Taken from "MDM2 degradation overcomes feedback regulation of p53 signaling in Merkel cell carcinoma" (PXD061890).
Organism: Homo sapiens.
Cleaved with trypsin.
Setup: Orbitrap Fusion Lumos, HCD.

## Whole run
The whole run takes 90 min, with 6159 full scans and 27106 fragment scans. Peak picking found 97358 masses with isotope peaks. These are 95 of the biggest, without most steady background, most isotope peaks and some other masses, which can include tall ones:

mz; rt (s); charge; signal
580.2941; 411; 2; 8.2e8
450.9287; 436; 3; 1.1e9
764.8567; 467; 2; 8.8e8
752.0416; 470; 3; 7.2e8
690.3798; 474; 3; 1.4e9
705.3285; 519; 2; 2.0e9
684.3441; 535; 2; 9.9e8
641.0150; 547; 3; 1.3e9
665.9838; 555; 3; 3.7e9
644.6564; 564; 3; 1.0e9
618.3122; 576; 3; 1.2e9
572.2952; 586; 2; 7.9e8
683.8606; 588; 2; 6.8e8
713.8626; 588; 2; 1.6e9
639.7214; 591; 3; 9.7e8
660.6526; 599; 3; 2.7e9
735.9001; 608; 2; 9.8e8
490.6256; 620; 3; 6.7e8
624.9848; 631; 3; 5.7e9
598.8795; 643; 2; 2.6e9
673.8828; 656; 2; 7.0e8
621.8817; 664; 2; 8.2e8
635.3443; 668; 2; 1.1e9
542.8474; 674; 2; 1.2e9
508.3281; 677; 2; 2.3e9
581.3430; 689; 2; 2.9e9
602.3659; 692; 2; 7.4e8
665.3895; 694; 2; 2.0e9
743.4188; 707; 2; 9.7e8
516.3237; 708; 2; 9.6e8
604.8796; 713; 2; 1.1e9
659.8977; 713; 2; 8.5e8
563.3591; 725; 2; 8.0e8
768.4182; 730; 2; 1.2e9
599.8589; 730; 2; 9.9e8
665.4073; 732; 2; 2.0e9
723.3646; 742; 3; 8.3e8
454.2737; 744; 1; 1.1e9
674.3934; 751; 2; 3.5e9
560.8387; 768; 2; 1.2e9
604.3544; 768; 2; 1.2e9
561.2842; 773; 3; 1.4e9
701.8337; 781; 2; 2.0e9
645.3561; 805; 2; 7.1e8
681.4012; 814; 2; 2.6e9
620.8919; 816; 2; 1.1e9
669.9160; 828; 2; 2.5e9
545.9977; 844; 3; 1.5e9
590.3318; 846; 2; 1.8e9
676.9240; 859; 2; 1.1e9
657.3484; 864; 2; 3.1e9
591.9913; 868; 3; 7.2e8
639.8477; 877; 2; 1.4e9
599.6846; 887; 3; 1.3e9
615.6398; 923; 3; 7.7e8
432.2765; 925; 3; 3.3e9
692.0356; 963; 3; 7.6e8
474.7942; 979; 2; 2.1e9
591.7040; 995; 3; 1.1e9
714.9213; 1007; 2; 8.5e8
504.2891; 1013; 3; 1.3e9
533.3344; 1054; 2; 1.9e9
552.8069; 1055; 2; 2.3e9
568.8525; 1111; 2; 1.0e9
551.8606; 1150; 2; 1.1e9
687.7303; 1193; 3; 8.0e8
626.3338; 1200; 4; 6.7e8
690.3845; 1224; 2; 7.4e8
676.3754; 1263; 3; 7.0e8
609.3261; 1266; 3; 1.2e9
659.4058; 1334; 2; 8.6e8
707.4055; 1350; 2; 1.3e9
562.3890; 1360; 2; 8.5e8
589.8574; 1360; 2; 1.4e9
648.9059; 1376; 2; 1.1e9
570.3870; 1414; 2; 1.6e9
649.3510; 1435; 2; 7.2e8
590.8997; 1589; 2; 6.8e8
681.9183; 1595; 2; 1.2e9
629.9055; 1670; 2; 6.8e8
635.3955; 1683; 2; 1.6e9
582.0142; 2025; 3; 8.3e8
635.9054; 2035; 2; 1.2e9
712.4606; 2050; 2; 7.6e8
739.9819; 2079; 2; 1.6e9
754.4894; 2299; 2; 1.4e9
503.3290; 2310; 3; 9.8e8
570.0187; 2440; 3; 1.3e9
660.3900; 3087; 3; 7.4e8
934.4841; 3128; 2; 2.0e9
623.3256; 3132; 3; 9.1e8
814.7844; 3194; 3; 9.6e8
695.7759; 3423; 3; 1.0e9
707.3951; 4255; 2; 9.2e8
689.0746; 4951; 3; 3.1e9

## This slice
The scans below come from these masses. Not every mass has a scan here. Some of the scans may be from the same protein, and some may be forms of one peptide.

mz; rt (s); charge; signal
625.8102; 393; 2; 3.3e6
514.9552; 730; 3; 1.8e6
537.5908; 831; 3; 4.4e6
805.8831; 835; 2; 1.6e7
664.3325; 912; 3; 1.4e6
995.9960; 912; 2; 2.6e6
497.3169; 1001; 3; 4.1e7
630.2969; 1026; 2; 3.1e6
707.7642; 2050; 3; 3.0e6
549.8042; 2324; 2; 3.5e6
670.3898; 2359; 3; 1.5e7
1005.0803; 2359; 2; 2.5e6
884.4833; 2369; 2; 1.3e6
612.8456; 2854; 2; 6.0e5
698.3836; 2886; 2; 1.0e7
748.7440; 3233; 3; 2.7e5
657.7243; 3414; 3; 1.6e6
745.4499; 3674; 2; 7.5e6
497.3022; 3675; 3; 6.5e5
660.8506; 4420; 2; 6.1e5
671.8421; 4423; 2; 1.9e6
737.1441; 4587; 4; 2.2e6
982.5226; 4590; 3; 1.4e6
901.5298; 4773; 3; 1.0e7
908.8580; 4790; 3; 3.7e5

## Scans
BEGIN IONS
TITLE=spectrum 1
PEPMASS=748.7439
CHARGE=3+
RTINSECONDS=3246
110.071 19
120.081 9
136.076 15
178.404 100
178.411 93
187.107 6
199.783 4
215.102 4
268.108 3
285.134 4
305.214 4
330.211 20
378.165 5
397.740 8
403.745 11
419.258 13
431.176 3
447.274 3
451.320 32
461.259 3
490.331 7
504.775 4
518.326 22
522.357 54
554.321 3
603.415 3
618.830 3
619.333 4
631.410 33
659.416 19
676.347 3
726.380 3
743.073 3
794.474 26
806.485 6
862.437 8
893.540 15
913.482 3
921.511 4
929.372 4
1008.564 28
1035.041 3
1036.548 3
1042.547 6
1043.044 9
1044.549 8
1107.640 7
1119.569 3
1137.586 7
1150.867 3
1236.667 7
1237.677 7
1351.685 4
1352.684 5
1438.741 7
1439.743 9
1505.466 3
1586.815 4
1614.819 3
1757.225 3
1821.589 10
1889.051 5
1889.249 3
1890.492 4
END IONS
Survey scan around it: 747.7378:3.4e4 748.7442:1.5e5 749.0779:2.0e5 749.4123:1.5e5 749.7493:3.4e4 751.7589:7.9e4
Ions assigned: 110.071 (imm(H)); 120.081 (imm(F)); 136.076 (imm(Y)); 187.107 (internal VD-CO); 215.102 (internal VD); 285.134 (internal FH); 305.214 (whole tag); 330.211 (y3²⁺); 378.165 (internal YVD); 403.745 (y4²⁺); 419.258 (b1); 431.176 (internal DVES); 451.320 (y1); 461.259 (y5²⁺); 490.331 (a2); 504.775 (y6²⁺); 518.326 (b2); 522.357 (y2); 603.415 (a3); 618.830 (y8²⁺); 619.333 (y8²⁺+i); 631.410 (b3); 659.416 (y3); 676.347 (y9²⁺); 743.073 (precursor-NH3³⁺); 794.474 (b4); 806.485 (y4); 893.540 (b5); 913.482 (y13²⁺); 921.511 (y5); 1008.564 (b6); 1107.640 (b7); 1119.569 (y7-H2O); 1137.586 (y7); 1351.685 (y9); 1352.684 (y9+i); 1438.741 (b10); 1439.743 (b10+i)
Putative peptide: [TMTpro]-NVLYVDVESDFHAK[TMTpro] 0.99
Source protein: Terminal uridylyltransferase 4 (TUT4, Q5TAX3)

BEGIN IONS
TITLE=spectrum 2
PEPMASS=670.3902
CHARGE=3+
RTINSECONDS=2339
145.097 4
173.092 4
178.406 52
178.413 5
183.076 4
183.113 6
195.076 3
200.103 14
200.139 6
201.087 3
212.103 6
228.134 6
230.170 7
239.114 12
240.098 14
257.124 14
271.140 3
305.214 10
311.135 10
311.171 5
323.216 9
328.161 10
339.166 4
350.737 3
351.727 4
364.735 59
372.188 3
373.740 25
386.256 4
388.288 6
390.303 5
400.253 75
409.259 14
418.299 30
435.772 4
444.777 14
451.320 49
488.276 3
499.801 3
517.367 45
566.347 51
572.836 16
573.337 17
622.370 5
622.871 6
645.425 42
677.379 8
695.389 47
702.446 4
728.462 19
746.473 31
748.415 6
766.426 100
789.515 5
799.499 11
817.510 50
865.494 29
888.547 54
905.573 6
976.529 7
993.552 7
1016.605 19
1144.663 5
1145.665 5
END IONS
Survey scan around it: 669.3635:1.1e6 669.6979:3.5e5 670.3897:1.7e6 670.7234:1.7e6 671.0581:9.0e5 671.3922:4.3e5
Ions assigned: 145.097 (internal TA-CO); 173.092 (internal TA); 183.076 (internal AE-H2O); 200.103 (internal AQ); 200.139 (internal VQ-CO); 201.087 (internal AE); 228.134 (internal VQ); 257.124 (internal QQ); 271.140 (internal AAQ); 305.214 (whole tag); 328.161 (internal AQQ); 372.188 (internal QTAA); 390.303 (a1); 418.299 (b1); 451.320 (y1); 488.276 (y6-H2O²⁺); 517.367 (b2); 566.347 (y2); 645.425 (b3); 677.379 (y3-H2O); 695.389 (y3); 728.462 (b4-H2O); 746.473 (b4); 748.415 (y4-H2O); 766.426 (y4); 789.515 (a5); 799.499 (b5-H2O); 817.510 (b5); 865.494 (y5); 888.547 (b6); 976.529 (y6-NH3); 993.552 (y6); 1016.605 (b7); 1144.663 (b8); 1145.665 (b8+i)
Putative peptide: [TMTpro]-LVQTAAQQVAEDK[TMTpro] 0.99
Source protein: Protein Hikeshi (HIKESHI, Q53FT3)

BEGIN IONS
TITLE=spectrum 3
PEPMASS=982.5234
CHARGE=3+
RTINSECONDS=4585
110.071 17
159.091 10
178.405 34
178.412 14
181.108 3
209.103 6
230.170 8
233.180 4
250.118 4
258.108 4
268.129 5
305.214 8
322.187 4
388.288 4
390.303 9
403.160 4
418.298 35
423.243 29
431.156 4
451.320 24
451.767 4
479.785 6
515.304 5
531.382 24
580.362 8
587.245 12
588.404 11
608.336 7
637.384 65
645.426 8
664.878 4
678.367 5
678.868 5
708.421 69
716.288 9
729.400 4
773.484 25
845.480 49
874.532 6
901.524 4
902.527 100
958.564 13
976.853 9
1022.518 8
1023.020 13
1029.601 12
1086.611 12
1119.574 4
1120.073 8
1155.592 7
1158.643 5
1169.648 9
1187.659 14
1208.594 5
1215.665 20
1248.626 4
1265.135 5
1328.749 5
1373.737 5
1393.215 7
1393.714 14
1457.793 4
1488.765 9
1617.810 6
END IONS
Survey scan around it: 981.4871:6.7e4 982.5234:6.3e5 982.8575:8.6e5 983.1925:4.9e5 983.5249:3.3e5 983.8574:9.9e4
Ions assigned: 110.071 (imm(H)); 159.091 (imm(W)); 181.108 (internal HA-CO); 209.103 (internal HA); 258.108 (internal QE); 305.214 (whole tag); 322.187 (internal ALH); 390.303 (a1); 403.160 (internal TWD); 418.298 (b1); 423.243 (y5²⁺); 431.156 (internal WDE); 451.320 (y1); 479.785 (y6²⁺); 515.304 (y7²⁺); 531.382 (b2); 580.362 (y2); 587.245 (internal PSTWD); 588.404 (b3); 608.336 (y9²⁺); 637.384 (y3); 645.426 (b4); 664.878 (y10²⁺); 708.421 (y4); 716.288 (internal PSTWDE); 729.400 (y11²⁺); 773.484 (b5); 845.480 (y5); 874.532 (a6); 902.527 (b6); 958.564 (y6); 976.853 (precursor-NH3³⁺); 1022.518 (y16²⁺); 1023.020 (y16²⁺+i); 1029.601 (y7); 1086.611 (b8); 1119.574 (b18²⁺); 1120.073 (b18²⁺+i); 1158.643 (y8); 1169.648 (b9-H2O); 1187.659 (b9); 1215.665 (y9); 1328.749 (y10); 1373.737 (b10); 1457.793 (y11); 1488.765 (b11); 1617.810 (b12)
Putative peptide: [TMTpro]-LLGGQEPSTWDELGEALHAGEK[TMTpro] 0.99
Source protein: Zinc finger protein 324A (ZNF324, O75467) (or a close relative)

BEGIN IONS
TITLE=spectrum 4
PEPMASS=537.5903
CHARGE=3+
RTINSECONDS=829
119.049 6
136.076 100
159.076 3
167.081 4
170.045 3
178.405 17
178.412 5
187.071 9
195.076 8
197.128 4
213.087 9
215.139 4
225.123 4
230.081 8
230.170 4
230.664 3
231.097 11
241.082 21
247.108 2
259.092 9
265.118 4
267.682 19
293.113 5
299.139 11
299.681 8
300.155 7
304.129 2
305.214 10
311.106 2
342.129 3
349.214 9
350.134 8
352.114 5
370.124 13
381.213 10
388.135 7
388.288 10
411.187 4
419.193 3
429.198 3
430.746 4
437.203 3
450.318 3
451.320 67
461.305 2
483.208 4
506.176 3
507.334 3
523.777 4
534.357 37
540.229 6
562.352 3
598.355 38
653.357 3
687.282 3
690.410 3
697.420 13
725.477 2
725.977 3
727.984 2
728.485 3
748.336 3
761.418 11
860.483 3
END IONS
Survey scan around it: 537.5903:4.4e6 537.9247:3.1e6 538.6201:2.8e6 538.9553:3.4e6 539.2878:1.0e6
Ions assigned: 136.076 (imm(Y)); 159.076 (internal GE-CO); 187.071 (internal GE); 231.097 (a2); 241.082 (b2-H2O); 259.092 (b2); 265.118 (internal EY-CO); 267.682 (y2-CH4SO²⁺); 293.113 (internal EY); 299.681 (y2²⁺); 300.155 (internal ELG); 305.214 (whole tag); 311.106 (internal YM[Oxidation]); 349.214 (y3-CH4SO²⁺); 350.134 (internal GEY); 370.124 (b3-H2O); 381.213 (y3²⁺); 388.135 (b3); 429.198 (internal EELG); 451.320 (y1); 483.208 (b4-H2O); 534.357 (y2-CH4SO); 540.229 (b5-H2O); 598.355 (y2); 687.282 (b6); 697.420 (y3-CH4SO); 761.418 (y3); 860.483 (y4-CH4SO)
Putative peptide: EEELGEYYM[Oxidation]K[TMTpro] 0.99
Source protein: Transcription elongation factor SPT5 (SUPT5H, O00267)

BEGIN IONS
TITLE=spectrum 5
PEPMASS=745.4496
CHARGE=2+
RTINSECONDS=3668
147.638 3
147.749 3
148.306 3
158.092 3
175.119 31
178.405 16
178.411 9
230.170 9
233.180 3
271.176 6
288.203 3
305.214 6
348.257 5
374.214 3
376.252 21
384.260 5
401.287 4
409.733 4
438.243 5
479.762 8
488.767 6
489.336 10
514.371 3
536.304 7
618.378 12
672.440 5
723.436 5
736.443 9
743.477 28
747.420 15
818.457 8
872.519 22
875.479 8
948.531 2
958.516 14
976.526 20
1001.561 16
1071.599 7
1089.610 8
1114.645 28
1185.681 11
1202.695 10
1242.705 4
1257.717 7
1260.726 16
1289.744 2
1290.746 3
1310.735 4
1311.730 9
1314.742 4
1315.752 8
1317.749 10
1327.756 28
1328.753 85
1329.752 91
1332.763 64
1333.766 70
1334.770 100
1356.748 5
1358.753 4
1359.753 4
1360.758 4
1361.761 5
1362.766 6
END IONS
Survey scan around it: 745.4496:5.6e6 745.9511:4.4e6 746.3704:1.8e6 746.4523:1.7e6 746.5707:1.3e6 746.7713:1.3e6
Ions assigned: 158.092 (y1-NH3); 175.119 (y1); 271.176 (y2-NH3); 288.203 (y2); 305.214 (whole tag); 348.257 (a1); 376.252 (b1); 384.260 (y3-NH3); 401.287 (y3); 489.336 (b2); 514.371 (y4); 618.378 (b3); 672.440 (y6); 736.443 (precursor-H2O²⁺); 743.477 (y7); 747.420 (b4); 818.457 (b5); 872.519 (y8); 875.479 (b6); 948.531 (a7); 958.516 (b7-H2O); 976.526 (b7); 1001.561 (y9); 1071.599 (b8-H2O); 1089.610 (b8); 1114.645 (y10); 1202.695 (b9)
Putative peptide: [TMTpro]-ALEEAGTILLR 0.99
Source protein: tRNA endonuclease ANKZF1 (ANKZF1, Q9H8Y5)

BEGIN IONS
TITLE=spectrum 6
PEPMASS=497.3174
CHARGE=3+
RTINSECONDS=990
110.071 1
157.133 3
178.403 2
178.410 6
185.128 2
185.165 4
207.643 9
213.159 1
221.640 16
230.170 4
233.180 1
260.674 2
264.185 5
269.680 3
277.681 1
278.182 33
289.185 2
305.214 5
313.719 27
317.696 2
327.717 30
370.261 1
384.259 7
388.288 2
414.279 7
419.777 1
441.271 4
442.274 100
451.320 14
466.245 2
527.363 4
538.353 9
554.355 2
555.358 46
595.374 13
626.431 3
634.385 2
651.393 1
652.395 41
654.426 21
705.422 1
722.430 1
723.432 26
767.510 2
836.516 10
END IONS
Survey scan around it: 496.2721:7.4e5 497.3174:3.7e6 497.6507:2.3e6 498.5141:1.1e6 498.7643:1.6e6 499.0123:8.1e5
Ions assigned: 110.071 (imm(H)); 157.133 (internal LA-CO); 185.128 (internal LA); 185.165 (internal LV-CO); 213.159 (internal LV); 221.640 (b1²⁺); 260.674 (y2-H2O²⁺); 269.680 (y2²⁺); 278.182 (b2²⁺); 289.185 (y3-H2O²⁺); 305.214 (whole tag); 317.696 (y4-H2O²⁺); 327.717 (b3²⁺); 384.259 (b4²⁺); 414.279 (a1); 419.777 (b5²⁺); 442.274 (b1); 451.320 (y1); 527.363 (a2); 538.353 (y2); 555.358 (b2); 595.374 (y3); 626.431 (a3); 634.385 (y4-H2O); 652.395 (y4); 654.426 (b3); 705.422 (y5-H2O); 723.432 (y5); 767.510 (b4); 836.516 (y6)
Putative peptide: [TMTpro]-HLVLAGGSK[TMTpro] 0.99
Source protein: Transcription elongation factor SPT5 (SUPT5H, O00267)

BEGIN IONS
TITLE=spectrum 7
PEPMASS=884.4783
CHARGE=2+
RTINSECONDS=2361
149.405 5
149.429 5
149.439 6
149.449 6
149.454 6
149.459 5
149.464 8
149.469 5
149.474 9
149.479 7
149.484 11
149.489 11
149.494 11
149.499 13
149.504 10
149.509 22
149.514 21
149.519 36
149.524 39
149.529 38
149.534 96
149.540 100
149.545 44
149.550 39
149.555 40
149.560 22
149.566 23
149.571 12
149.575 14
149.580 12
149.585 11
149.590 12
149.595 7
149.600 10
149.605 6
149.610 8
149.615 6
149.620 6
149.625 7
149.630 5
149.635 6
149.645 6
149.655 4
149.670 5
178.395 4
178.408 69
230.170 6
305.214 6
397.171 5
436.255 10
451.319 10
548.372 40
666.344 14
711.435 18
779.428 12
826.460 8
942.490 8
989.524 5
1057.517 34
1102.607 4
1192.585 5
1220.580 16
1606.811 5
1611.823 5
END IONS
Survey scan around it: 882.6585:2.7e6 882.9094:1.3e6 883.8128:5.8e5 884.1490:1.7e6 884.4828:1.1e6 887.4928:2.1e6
Ions assigned: 305.214 (whole tag); 436.255 (b1); 451.319 (y1); 548.372 (y2); 666.344 (b3); 711.435 (y3); 779.428 (b4); 826.460 (y4); 942.490 (b5); 989.524 (y5); 1057.517 (b6); 1102.607 (y6); 1192.585 (a7); 1220.580 (b7)
Putative peptide: [TMTpro]-MTELYDYPK[TMTpro] 0.99
Source protein: Prolyl endopeptidase (PREP, P48147)

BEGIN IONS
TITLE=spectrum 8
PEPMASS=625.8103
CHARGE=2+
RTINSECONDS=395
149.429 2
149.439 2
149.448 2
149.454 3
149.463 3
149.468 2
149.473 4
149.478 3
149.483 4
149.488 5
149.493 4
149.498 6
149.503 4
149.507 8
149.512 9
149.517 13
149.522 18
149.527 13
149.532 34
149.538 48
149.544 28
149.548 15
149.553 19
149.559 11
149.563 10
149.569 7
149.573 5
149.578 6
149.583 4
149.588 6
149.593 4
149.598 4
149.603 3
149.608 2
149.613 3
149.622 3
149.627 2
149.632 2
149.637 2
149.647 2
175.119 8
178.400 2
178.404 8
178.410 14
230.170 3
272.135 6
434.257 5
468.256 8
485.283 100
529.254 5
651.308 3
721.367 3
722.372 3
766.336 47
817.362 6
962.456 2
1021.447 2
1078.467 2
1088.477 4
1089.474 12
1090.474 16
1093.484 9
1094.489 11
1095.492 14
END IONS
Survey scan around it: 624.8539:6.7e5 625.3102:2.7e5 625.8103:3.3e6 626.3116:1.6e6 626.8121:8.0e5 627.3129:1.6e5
Ions assigned: 175.119 (y1); 272.135 (y2-NH3); 434.257 (b1); 468.256 (y4-NH3); 485.283 (y4); 651.308 (b3); 766.336 (b4); 817.362 (y7); 962.456 (b6)
Putative peptide: [TMTpro]-EGC[Carbamidomethyl]DPVNR 0.95
Source protein: Prolyl endopeptidase (PREP, P48147)

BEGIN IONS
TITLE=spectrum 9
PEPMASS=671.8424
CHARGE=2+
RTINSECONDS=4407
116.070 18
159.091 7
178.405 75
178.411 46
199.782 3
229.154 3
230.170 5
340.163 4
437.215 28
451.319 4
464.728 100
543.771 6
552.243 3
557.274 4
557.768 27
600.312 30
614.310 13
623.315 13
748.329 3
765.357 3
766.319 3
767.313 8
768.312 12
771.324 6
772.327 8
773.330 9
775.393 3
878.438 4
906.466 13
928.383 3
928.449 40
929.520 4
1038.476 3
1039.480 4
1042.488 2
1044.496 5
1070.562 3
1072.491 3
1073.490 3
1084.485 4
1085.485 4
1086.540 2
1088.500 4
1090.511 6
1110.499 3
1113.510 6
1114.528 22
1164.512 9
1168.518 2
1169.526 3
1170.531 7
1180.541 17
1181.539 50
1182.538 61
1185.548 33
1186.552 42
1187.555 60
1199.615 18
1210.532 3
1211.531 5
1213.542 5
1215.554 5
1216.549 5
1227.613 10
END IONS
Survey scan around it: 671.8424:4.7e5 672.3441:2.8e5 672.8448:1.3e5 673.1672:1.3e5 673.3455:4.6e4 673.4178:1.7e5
Ions assigned: 116.070 (y1); 159.091 (imm(W)); 229.154 (y2); 552.243 (y4); 748.329 (y6-NH3); 765.357 (y6); 878.438 (y7); 928.449 (b5); 1086.540 (a6); 1114.528 (b6); 1199.615 (a7); 1227.613 (b7)
Putative peptide: [TMTpro]-C[Carbamidomethyl]LNVDWIP with a sodium ion in place of a proton (+21.982 Da); the site is not settled 0.40 or none of these 0.60
Source protein: Prolyl endopeptidase (PREP, P48147), if the peptide is right

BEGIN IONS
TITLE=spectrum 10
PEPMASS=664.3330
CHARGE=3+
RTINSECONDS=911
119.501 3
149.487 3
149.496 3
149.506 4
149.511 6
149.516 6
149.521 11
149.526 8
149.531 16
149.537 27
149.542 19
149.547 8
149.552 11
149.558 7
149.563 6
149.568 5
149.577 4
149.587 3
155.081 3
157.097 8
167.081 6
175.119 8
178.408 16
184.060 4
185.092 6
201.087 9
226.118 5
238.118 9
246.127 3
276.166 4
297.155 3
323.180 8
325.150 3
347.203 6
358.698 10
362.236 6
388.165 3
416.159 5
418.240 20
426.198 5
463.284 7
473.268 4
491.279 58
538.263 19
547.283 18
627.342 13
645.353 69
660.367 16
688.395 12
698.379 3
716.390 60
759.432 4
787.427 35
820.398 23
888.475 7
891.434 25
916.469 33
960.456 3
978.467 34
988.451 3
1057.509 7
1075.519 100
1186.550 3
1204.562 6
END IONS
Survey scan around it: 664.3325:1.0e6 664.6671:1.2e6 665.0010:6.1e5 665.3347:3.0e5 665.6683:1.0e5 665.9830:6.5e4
Ions assigned: 155.081 (internal PG); 157.097 (internal PS-CO); 167.081 (internal PS-H2O); 175.119 (y1); 185.092 (internal PS); 201.087 (internal AE); 226.118 (internal PGA); 276.166 (y2); 297.155 (internal PGAA); 347.203 (y3); 362.236 (b1); 416.159 (internal PSAC[Carbamidomethyl]); 418.240 (y4); 426.198 (internal PGAAE); 463.284 (a2); 473.268 (b2-H2O); 491.279 (b2); 538.263 (y10²⁺); 547.283 (y5); 627.342 (b4-H2O); 645.353 (b4); 660.367 (y6); 688.395 (a5); 698.379 (b5-H2O); 716.390 (b5); 759.432 (a6); 787.427 (b6); 820.398 (y7); 888.475 (a7); 891.434 (y8); 916.469 (b7); 960.456 (y9-H2O); 978.467 (y9); 1057.509 (y10-H2O); 1075.519 (y10); 1186.550 (y11-H2O); 1204.562 (y11)
Putative peptide: [TMTpro]-GEPGAAEPSAC[Carbamidomethyl]LEAATR 0.99
Source protein: Uncharacterized protein KIAA2013 (KIAA2013, Q8IYS2)

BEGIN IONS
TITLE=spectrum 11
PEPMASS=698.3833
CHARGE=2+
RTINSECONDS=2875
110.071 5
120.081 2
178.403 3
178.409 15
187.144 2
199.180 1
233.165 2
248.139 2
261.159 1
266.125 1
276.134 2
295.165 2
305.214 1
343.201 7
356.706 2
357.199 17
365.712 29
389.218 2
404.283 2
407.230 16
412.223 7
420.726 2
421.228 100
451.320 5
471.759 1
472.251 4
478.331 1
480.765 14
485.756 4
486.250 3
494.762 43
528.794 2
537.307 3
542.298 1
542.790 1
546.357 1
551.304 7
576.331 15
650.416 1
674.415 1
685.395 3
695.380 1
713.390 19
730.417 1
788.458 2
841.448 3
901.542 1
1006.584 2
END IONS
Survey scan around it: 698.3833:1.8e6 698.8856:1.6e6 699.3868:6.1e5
Ions assigned: 110.071 (imm(H)); 120.081 (imm(F)); 233.165 (internal FL-CO); 248.139 (internal QF-CO); 261.159 (internal FL); 266.125 (internal HQ); 276.134 (internal QF); 295.165 (y2); 305.214 (whole tag); 357.199 (b4²⁺); 389.218 (internal QFL); 404.283 (b1); 412.223 (b5-H2O²⁺); 421.228 (b5²⁺); 485.756 (b6-H2O²⁺); 486.250 (b6-NH3²⁺); 494.762 (b6²⁺); 537.307 (y4-H2O); 542.298 (b7-H2O²⁺); 542.790 (b7-NH3²⁺); 551.304 (b7²⁺); 576.331 (b3); 685.395 (a4); 695.380 (b4-H2O); 713.390 (b4); 841.448 (b5)
Putative peptide: [TMTpro]-VGDHQFLLY 0.98
Source protein: Uncharacterized protein KIAA2013 (KIAA2013, Q8IYS2)

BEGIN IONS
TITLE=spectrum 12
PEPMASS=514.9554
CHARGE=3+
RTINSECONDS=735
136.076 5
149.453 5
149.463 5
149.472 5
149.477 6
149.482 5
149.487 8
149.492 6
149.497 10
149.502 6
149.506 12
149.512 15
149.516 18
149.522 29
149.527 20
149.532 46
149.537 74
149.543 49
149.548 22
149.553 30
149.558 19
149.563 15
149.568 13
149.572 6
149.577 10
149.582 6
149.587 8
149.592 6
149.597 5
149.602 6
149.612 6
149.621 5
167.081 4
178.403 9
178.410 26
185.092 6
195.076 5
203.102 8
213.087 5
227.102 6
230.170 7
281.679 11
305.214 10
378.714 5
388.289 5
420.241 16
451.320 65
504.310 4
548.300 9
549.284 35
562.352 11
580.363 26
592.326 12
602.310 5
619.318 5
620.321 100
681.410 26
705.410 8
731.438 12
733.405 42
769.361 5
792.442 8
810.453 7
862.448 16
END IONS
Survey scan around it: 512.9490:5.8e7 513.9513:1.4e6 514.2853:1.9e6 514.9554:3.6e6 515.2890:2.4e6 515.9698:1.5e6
Ions assigned: 281.679 (y2-H2O²⁺); 305.214 (whole tag); 420.241 (b1); 451.320 (y1); 549.284 (b2); 562.352 (y2-H2O); 580.363 (y2); 592.326 (a3); 602.310 (b3-H2O); 620.321 (b3); 681.410 (y3); 705.410 (a4); 733.405 (b4); 792.442 (y4-H2O); 810.453 (y4); 862.448 (b5)
Putative peptide: [TMTpro]-DEALETEK[TMTpro] 0.99
Source protein: Beta-centractin (ACTR1B, P42025)

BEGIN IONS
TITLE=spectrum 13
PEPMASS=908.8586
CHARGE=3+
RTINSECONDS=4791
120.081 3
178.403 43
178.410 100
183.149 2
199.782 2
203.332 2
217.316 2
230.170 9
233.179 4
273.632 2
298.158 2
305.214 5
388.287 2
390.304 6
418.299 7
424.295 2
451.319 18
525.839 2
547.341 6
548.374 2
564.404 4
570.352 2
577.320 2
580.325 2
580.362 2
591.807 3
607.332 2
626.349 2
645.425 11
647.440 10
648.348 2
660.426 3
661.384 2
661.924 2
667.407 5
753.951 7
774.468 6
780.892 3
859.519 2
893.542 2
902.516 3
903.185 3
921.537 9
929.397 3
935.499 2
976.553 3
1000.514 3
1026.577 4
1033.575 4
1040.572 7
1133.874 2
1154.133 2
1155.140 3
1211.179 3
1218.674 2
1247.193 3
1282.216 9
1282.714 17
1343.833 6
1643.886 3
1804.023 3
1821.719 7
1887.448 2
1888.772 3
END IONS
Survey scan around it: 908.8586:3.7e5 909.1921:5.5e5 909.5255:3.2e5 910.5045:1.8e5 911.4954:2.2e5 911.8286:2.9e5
Ions assigned: -
Putative peptide: no reliable match

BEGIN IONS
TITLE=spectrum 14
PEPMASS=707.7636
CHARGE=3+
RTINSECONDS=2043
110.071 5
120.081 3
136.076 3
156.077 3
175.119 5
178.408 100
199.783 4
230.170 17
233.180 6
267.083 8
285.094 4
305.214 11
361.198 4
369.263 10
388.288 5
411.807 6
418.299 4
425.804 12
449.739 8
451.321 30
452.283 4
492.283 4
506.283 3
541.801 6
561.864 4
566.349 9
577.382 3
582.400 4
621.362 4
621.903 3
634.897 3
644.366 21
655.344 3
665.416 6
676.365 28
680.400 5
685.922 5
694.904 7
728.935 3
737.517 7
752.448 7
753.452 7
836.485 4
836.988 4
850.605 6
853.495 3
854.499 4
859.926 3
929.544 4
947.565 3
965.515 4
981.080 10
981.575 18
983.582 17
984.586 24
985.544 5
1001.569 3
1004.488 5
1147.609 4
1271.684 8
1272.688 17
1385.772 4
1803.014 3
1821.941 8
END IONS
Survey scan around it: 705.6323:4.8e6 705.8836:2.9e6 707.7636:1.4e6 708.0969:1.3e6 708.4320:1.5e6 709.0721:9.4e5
Ions assigned: 120.081 (imm(F)); 305.214 (whole tag); 369.263 (b1²⁺); 425.804 (b2²⁺); 451.321 (y1); 566.349 (y2); 634.897 (b6²⁺); 665.416 (y3); 728.935 (b8²⁺); 737.517 (b1); 752.448 (y4); 850.605 (b2); 853.495 (y5); 1271.684 (y9)
Putative peptide: [TMTpro]-K[TMTpro]IPSSFTSVDK[TMTpro] 0.99
Source protein: Terminal uridylyltransferase 4 (TUT4, Q5TAX3)

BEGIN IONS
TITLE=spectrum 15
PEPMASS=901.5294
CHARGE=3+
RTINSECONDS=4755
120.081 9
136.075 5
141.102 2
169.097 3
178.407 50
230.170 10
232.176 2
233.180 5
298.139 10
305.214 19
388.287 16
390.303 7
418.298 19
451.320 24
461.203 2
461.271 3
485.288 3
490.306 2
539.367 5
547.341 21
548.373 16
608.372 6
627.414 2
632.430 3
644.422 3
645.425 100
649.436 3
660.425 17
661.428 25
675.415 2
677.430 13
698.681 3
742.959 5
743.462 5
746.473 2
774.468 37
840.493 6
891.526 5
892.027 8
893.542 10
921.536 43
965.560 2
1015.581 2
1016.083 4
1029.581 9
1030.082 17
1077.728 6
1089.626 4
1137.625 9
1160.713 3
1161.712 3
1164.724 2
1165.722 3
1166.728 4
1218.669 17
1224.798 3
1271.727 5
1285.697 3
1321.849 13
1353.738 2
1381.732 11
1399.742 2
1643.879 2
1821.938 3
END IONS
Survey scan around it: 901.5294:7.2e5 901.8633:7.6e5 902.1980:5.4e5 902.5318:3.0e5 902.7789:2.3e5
Ions assigned: 120.081 (imm(F)); 136.075 (imm(Y)); 141.102 (internal PA-CO); 169.097 (internal PA); 298.139 (internal PAE); 305.214 (whole tag); 390.303 (a1); 418.298 (b1); 451.320 (y1); 461.203 (internal PAEY); 539.367 (y4²⁺); 547.341 (b2); 548.373 (y2); 627.414 (y3-H2O); 632.430 (a3); 645.425 (y3); 660.425 (b3); 661.428 (y6²⁺); 677.430 (internal PFK[TMTpro]); 742.959 (y7²⁺); 743.462 (y7²⁺+i); 746.473 (a4); 774.468 (b4); 840.493 (internal YPFK[TMTpro]); 891.526 (y10²⁺); 892.027 (y10²⁺+i); 893.542 (a5); 921.536 (b5); 1029.581 (b12²⁺); 1030.082 (b12²⁺+i); 1077.728 (y4); 1089.626 (b7); 1218.669 (b8); 1224.798 (y5); 1321.849 (y6); 1353.738 (a9); 1381.732 (b9)
Putative peptide: [TMTpro]-IEINFPAEYPFK[TMTpro]PPK[TMTpro] 0.99
Source protein: Ubiquitin-conjugating enzyme E2 L3 (UBE2L3, P68036)

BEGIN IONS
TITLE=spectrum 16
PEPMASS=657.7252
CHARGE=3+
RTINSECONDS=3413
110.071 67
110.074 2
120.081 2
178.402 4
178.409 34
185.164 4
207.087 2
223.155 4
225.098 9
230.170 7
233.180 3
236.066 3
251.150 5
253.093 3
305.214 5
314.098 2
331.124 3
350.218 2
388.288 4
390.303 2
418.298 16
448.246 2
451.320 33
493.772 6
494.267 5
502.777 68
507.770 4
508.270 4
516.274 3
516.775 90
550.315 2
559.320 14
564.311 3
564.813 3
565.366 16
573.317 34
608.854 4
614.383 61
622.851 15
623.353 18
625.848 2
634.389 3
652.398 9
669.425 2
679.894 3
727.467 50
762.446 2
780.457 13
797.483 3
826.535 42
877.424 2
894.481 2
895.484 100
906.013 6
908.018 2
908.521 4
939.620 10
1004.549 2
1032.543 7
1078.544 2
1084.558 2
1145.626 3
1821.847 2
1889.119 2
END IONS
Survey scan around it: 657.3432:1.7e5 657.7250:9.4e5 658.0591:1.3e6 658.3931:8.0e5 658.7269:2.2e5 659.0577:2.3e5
Ions assigned: 110.071 (imm(H)); 120.081 (imm(F)); 223.155 (internal HL-CO); 225.098 (internal DH-CO); 251.150 (internal HL); 253.093 (internal DH); 305.214 (whole tag); 331.124 (internal SQD); 350.218 (internal HLV); 390.303 (a1); 418.298 (b1); 451.320 (y1); 507.770 (b6-H2O²⁺); 508.270 (b6-H2O²⁺+i); 516.775 (b6²⁺); 564.311 (b7-H2O²⁺); 564.813 (b7-H2O²⁺+i); 565.366 (b2); 573.317 (b7²⁺); 614.383 (y2); 622.851 (b8²⁺); 623.353 (b8²⁺+i); 634.389 (b3-H2O); 652.398 (b3); 727.467 (y3); 762.446 (b4-H2O); 780.457 (b4); 826.535 (y4); 895.484 (b5); 939.620 (y5); 1004.549 (a6); 1032.543 (b6); 1145.626 (b7)
Putative peptide: [TMTpro]-LFSQDHLVIYK[TMTpro] 0.99
Source protein: ADP-ribose pyrophosphatase, mitochondrial (NUDT9, Q9BW91)

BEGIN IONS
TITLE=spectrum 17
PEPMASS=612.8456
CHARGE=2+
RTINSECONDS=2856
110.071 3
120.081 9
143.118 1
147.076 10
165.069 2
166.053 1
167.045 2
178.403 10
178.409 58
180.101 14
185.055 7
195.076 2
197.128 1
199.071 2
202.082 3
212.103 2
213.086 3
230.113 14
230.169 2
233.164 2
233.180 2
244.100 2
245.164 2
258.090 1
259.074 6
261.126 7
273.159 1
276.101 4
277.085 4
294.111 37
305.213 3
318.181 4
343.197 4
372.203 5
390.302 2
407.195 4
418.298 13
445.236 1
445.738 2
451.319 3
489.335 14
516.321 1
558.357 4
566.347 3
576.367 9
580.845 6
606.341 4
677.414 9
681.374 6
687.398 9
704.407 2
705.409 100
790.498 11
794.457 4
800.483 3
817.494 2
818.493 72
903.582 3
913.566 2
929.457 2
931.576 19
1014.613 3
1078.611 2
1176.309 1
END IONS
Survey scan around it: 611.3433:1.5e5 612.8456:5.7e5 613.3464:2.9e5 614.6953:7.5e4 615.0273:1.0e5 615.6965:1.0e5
Ions assigned: 147.076 (y1); 230.113 (y2-CH4SO); 261.126 (internal LM[Oxidation]); 276.101 (y2-H2O); 277.085 (y2-NH3); 294.111 (y2); 305.213 (whole tag); 343.197 (y3-CH4SO); 390.302 (a1); 407.195 (y3); 418.298 (b1); 489.335 (b2); 558.357 (b3-H2O); 576.367 (b3); 580.845 (precursor-CH4SO²⁺); 677.414 (a4); 687.398 (b4-H2O); 705.409 (b4); 790.498 (a5); 800.483 (b5-H2O); 818.493 (b5); 903.582 (a6); 913.566 (b6-H2O); 931.576 (b6); 1014.613 (b7-CH4SO); 1078.611 (b7)
Putative peptide: [TMTpro]-LASEILM[Oxidation]Q 0.99
Source protein: Eukaryotic translation initiation factor 3 subunit E (EIF3E, P60228)

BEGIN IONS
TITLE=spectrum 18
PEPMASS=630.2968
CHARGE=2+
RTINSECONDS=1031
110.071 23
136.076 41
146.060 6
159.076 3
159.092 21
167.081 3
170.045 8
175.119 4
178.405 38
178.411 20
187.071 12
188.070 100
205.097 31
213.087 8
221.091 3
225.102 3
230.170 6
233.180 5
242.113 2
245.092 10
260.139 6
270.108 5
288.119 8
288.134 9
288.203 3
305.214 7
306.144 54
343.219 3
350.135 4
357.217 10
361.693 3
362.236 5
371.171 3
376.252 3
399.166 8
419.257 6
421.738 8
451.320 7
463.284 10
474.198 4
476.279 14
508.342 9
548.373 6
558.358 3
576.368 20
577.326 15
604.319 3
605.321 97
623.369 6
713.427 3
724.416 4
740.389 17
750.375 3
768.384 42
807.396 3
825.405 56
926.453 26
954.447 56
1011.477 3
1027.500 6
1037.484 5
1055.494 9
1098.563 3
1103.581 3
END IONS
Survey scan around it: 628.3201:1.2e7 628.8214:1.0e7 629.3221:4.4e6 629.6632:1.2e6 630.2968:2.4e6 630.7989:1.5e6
Ions assigned: 136.076 (imm(Y)); 159.076 (internal GE-CO); 159.092 (imm(W)); 187.071 (internal GE); 205.097 (y1); 221.091 (internal YG); 270.108 (internal GET-H2O); 288.119 (internal GET); 288.134 (y2-H2O); 305.214 (whole tag); 306.144 (y2); 350.135 (internal GEY); 362.236 (b1); 419.257 (b2); 474.198 (y4-H2O); 476.279 (b3); 577.326 (a4); 605.321 (b4); 740.389 (a5); 750.375 (b5-H2O); 768.384 (b5); 807.396 (b6-H2O); 825.405 (b6); 926.453 (a7); 954.447 (b7); 1027.500 (a8); 1037.484 (b8-H2O); 1055.494 (b8)
Putative peptide: [TMTpro]-GGGEYGETW 0.99
Source protein: Prolyl endopeptidase (PREP, P48147)

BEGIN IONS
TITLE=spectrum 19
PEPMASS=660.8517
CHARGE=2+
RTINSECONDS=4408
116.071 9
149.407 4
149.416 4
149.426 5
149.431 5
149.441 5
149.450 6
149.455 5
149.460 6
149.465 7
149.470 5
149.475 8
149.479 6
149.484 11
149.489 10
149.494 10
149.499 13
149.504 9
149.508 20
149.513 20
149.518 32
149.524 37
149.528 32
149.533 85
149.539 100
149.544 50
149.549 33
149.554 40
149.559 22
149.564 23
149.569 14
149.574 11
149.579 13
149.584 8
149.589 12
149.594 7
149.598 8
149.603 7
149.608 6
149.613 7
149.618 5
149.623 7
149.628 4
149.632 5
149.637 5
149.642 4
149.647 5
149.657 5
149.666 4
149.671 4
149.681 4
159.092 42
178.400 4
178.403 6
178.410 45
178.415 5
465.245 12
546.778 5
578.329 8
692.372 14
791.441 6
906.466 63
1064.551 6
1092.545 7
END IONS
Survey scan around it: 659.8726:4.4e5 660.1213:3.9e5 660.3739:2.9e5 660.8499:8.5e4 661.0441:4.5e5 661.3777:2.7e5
Ions assigned: 116.071 (y1); 159.092 (imm(W)); 465.245 (b1); 578.329 (b2); 692.372 (b3); 791.441 (b4); 906.466 (b5); 1064.551 (a6); 1092.545 (b6)
Putative peptide: [TMTpro]-C[Carbamidomethyl]LNVDWIP 0.99
Source protein: Prolyl endopeptidase (PREP, P48147)

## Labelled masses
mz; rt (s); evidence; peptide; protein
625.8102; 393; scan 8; [TMTpro]-EGC[Carbamidomethyl]DPVNR; PREP
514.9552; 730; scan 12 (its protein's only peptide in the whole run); [TMTpro]-DEALETEK[TMTpro]; ACTR1B (rests on one peptide)
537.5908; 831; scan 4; EEELGEYYM[Oxidation]K[TMTpro]; SUPT5H
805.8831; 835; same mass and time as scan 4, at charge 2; EEELGEYYM[Oxidation]K[TMTpro]; SUPT5H
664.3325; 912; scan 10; [TMTpro]-GEPGAAEPSAC[Carbamidomethyl]LEAATR; KIAA2013
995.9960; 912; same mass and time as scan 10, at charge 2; [TMTpro]-GEPGAAEPSAC[Carbamidomethyl]LEAATR; KIAA2013
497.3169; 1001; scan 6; [TMTpro]-HLVLAGGSK[TMTpro]; SUPT5H
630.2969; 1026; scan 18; [TMTpro]-GGGEYGETW; PREP
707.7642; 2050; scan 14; [TMTpro]-K[TMTpro]IPSSFTSVDK[TMTpro]; TUT4
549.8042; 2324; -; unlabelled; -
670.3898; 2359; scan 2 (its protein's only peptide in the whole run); [TMTpro]-LVQTAAQQVAEDK[TMTpro]; HIKESHI (rests on one peptide)
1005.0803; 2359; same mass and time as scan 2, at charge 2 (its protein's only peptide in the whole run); [TMTpro]-LVQTAAQQVAEDK[TMTpro]; HIKESHI (rests on one peptide)
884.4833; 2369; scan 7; [TMTpro]-MTELYDYPK[TMTpro]; PREP
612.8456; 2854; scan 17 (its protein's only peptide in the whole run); [TMTpro]-LASEILM[Oxidation]Q; EIF3E (rests on one peptide)
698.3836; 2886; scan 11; [TMTpro]-VGDHQFLLY; KIAA2013
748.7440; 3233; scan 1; [TMTpro]-NVLYVDVESDFHAK[TMTpro]; TUT4
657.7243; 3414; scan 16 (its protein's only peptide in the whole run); [TMTpro]-LFSQDHLVIYK[TMTpro]; NUDT9 (rests on one peptide)
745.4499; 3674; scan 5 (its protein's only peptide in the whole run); [TMTpro]-ALEEAGTILLR; ANKZF1 (rests on one peptide)
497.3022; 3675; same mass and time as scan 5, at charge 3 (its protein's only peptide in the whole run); [TMTpro]-ALEEAGTILLR; ANKZF1 (rests on one peptide)
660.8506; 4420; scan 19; [TMTpro]-C[Carbamidomethyl]LNVDWIP; PREP
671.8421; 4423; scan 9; [TMTpro]-C[Carbamidomethyl]LNVDWIP with a sodium ion in place of a proton (+21.982 Da); the site is not settled (only a guess); PREP, if the peptide is right
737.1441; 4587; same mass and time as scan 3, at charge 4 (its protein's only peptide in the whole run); [TMTpro]-LLGGQEPSTWDELGEALHAGEK[TMTpro]; ZNF324 (or a close relative) (rests on one peptide)
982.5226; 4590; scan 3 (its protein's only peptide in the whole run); [TMTpro]-LLGGQEPSTWDELGEALHAGEK[TMTpro]; ZNF324 (or a close relative) (rests on one peptide)
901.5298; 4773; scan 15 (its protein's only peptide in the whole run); [TMTpro]-IEINFPAEYPFK[TMTpro]PPK[TMTpro]; UBE2L3 (rests on one peptide)
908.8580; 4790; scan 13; unlabelled; -

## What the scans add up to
- Scans 1 and 14: 2 peptides of Terminal uridylyltransferase 4 (TUT4, Q5TAX3). These scans cover residues 183-193 and 439-452 of its 1644 residues.
- Scans 4 and 6: 2 peptides of Transcription elongation factor SPT5 (SUPT5H, O00267). These scans cover residues 134-143 and 642-650 of its 1087 residues.
- Scans 7, 8, 18 and 19: 4 peptides of Prolyl endopeptidase (PREP, P48147). These scans cover residues 67-75, 253-260, 506-514 and 703-710 of its 710 residues. Scan 9 may belong here too.
- Scans 10 and 11: 2 peptides of Uncharacterized protein KIAA2013 (KIAA2013, Q8IYS2). These scans cover residues 55-71 and 239-247 of its 634 residues.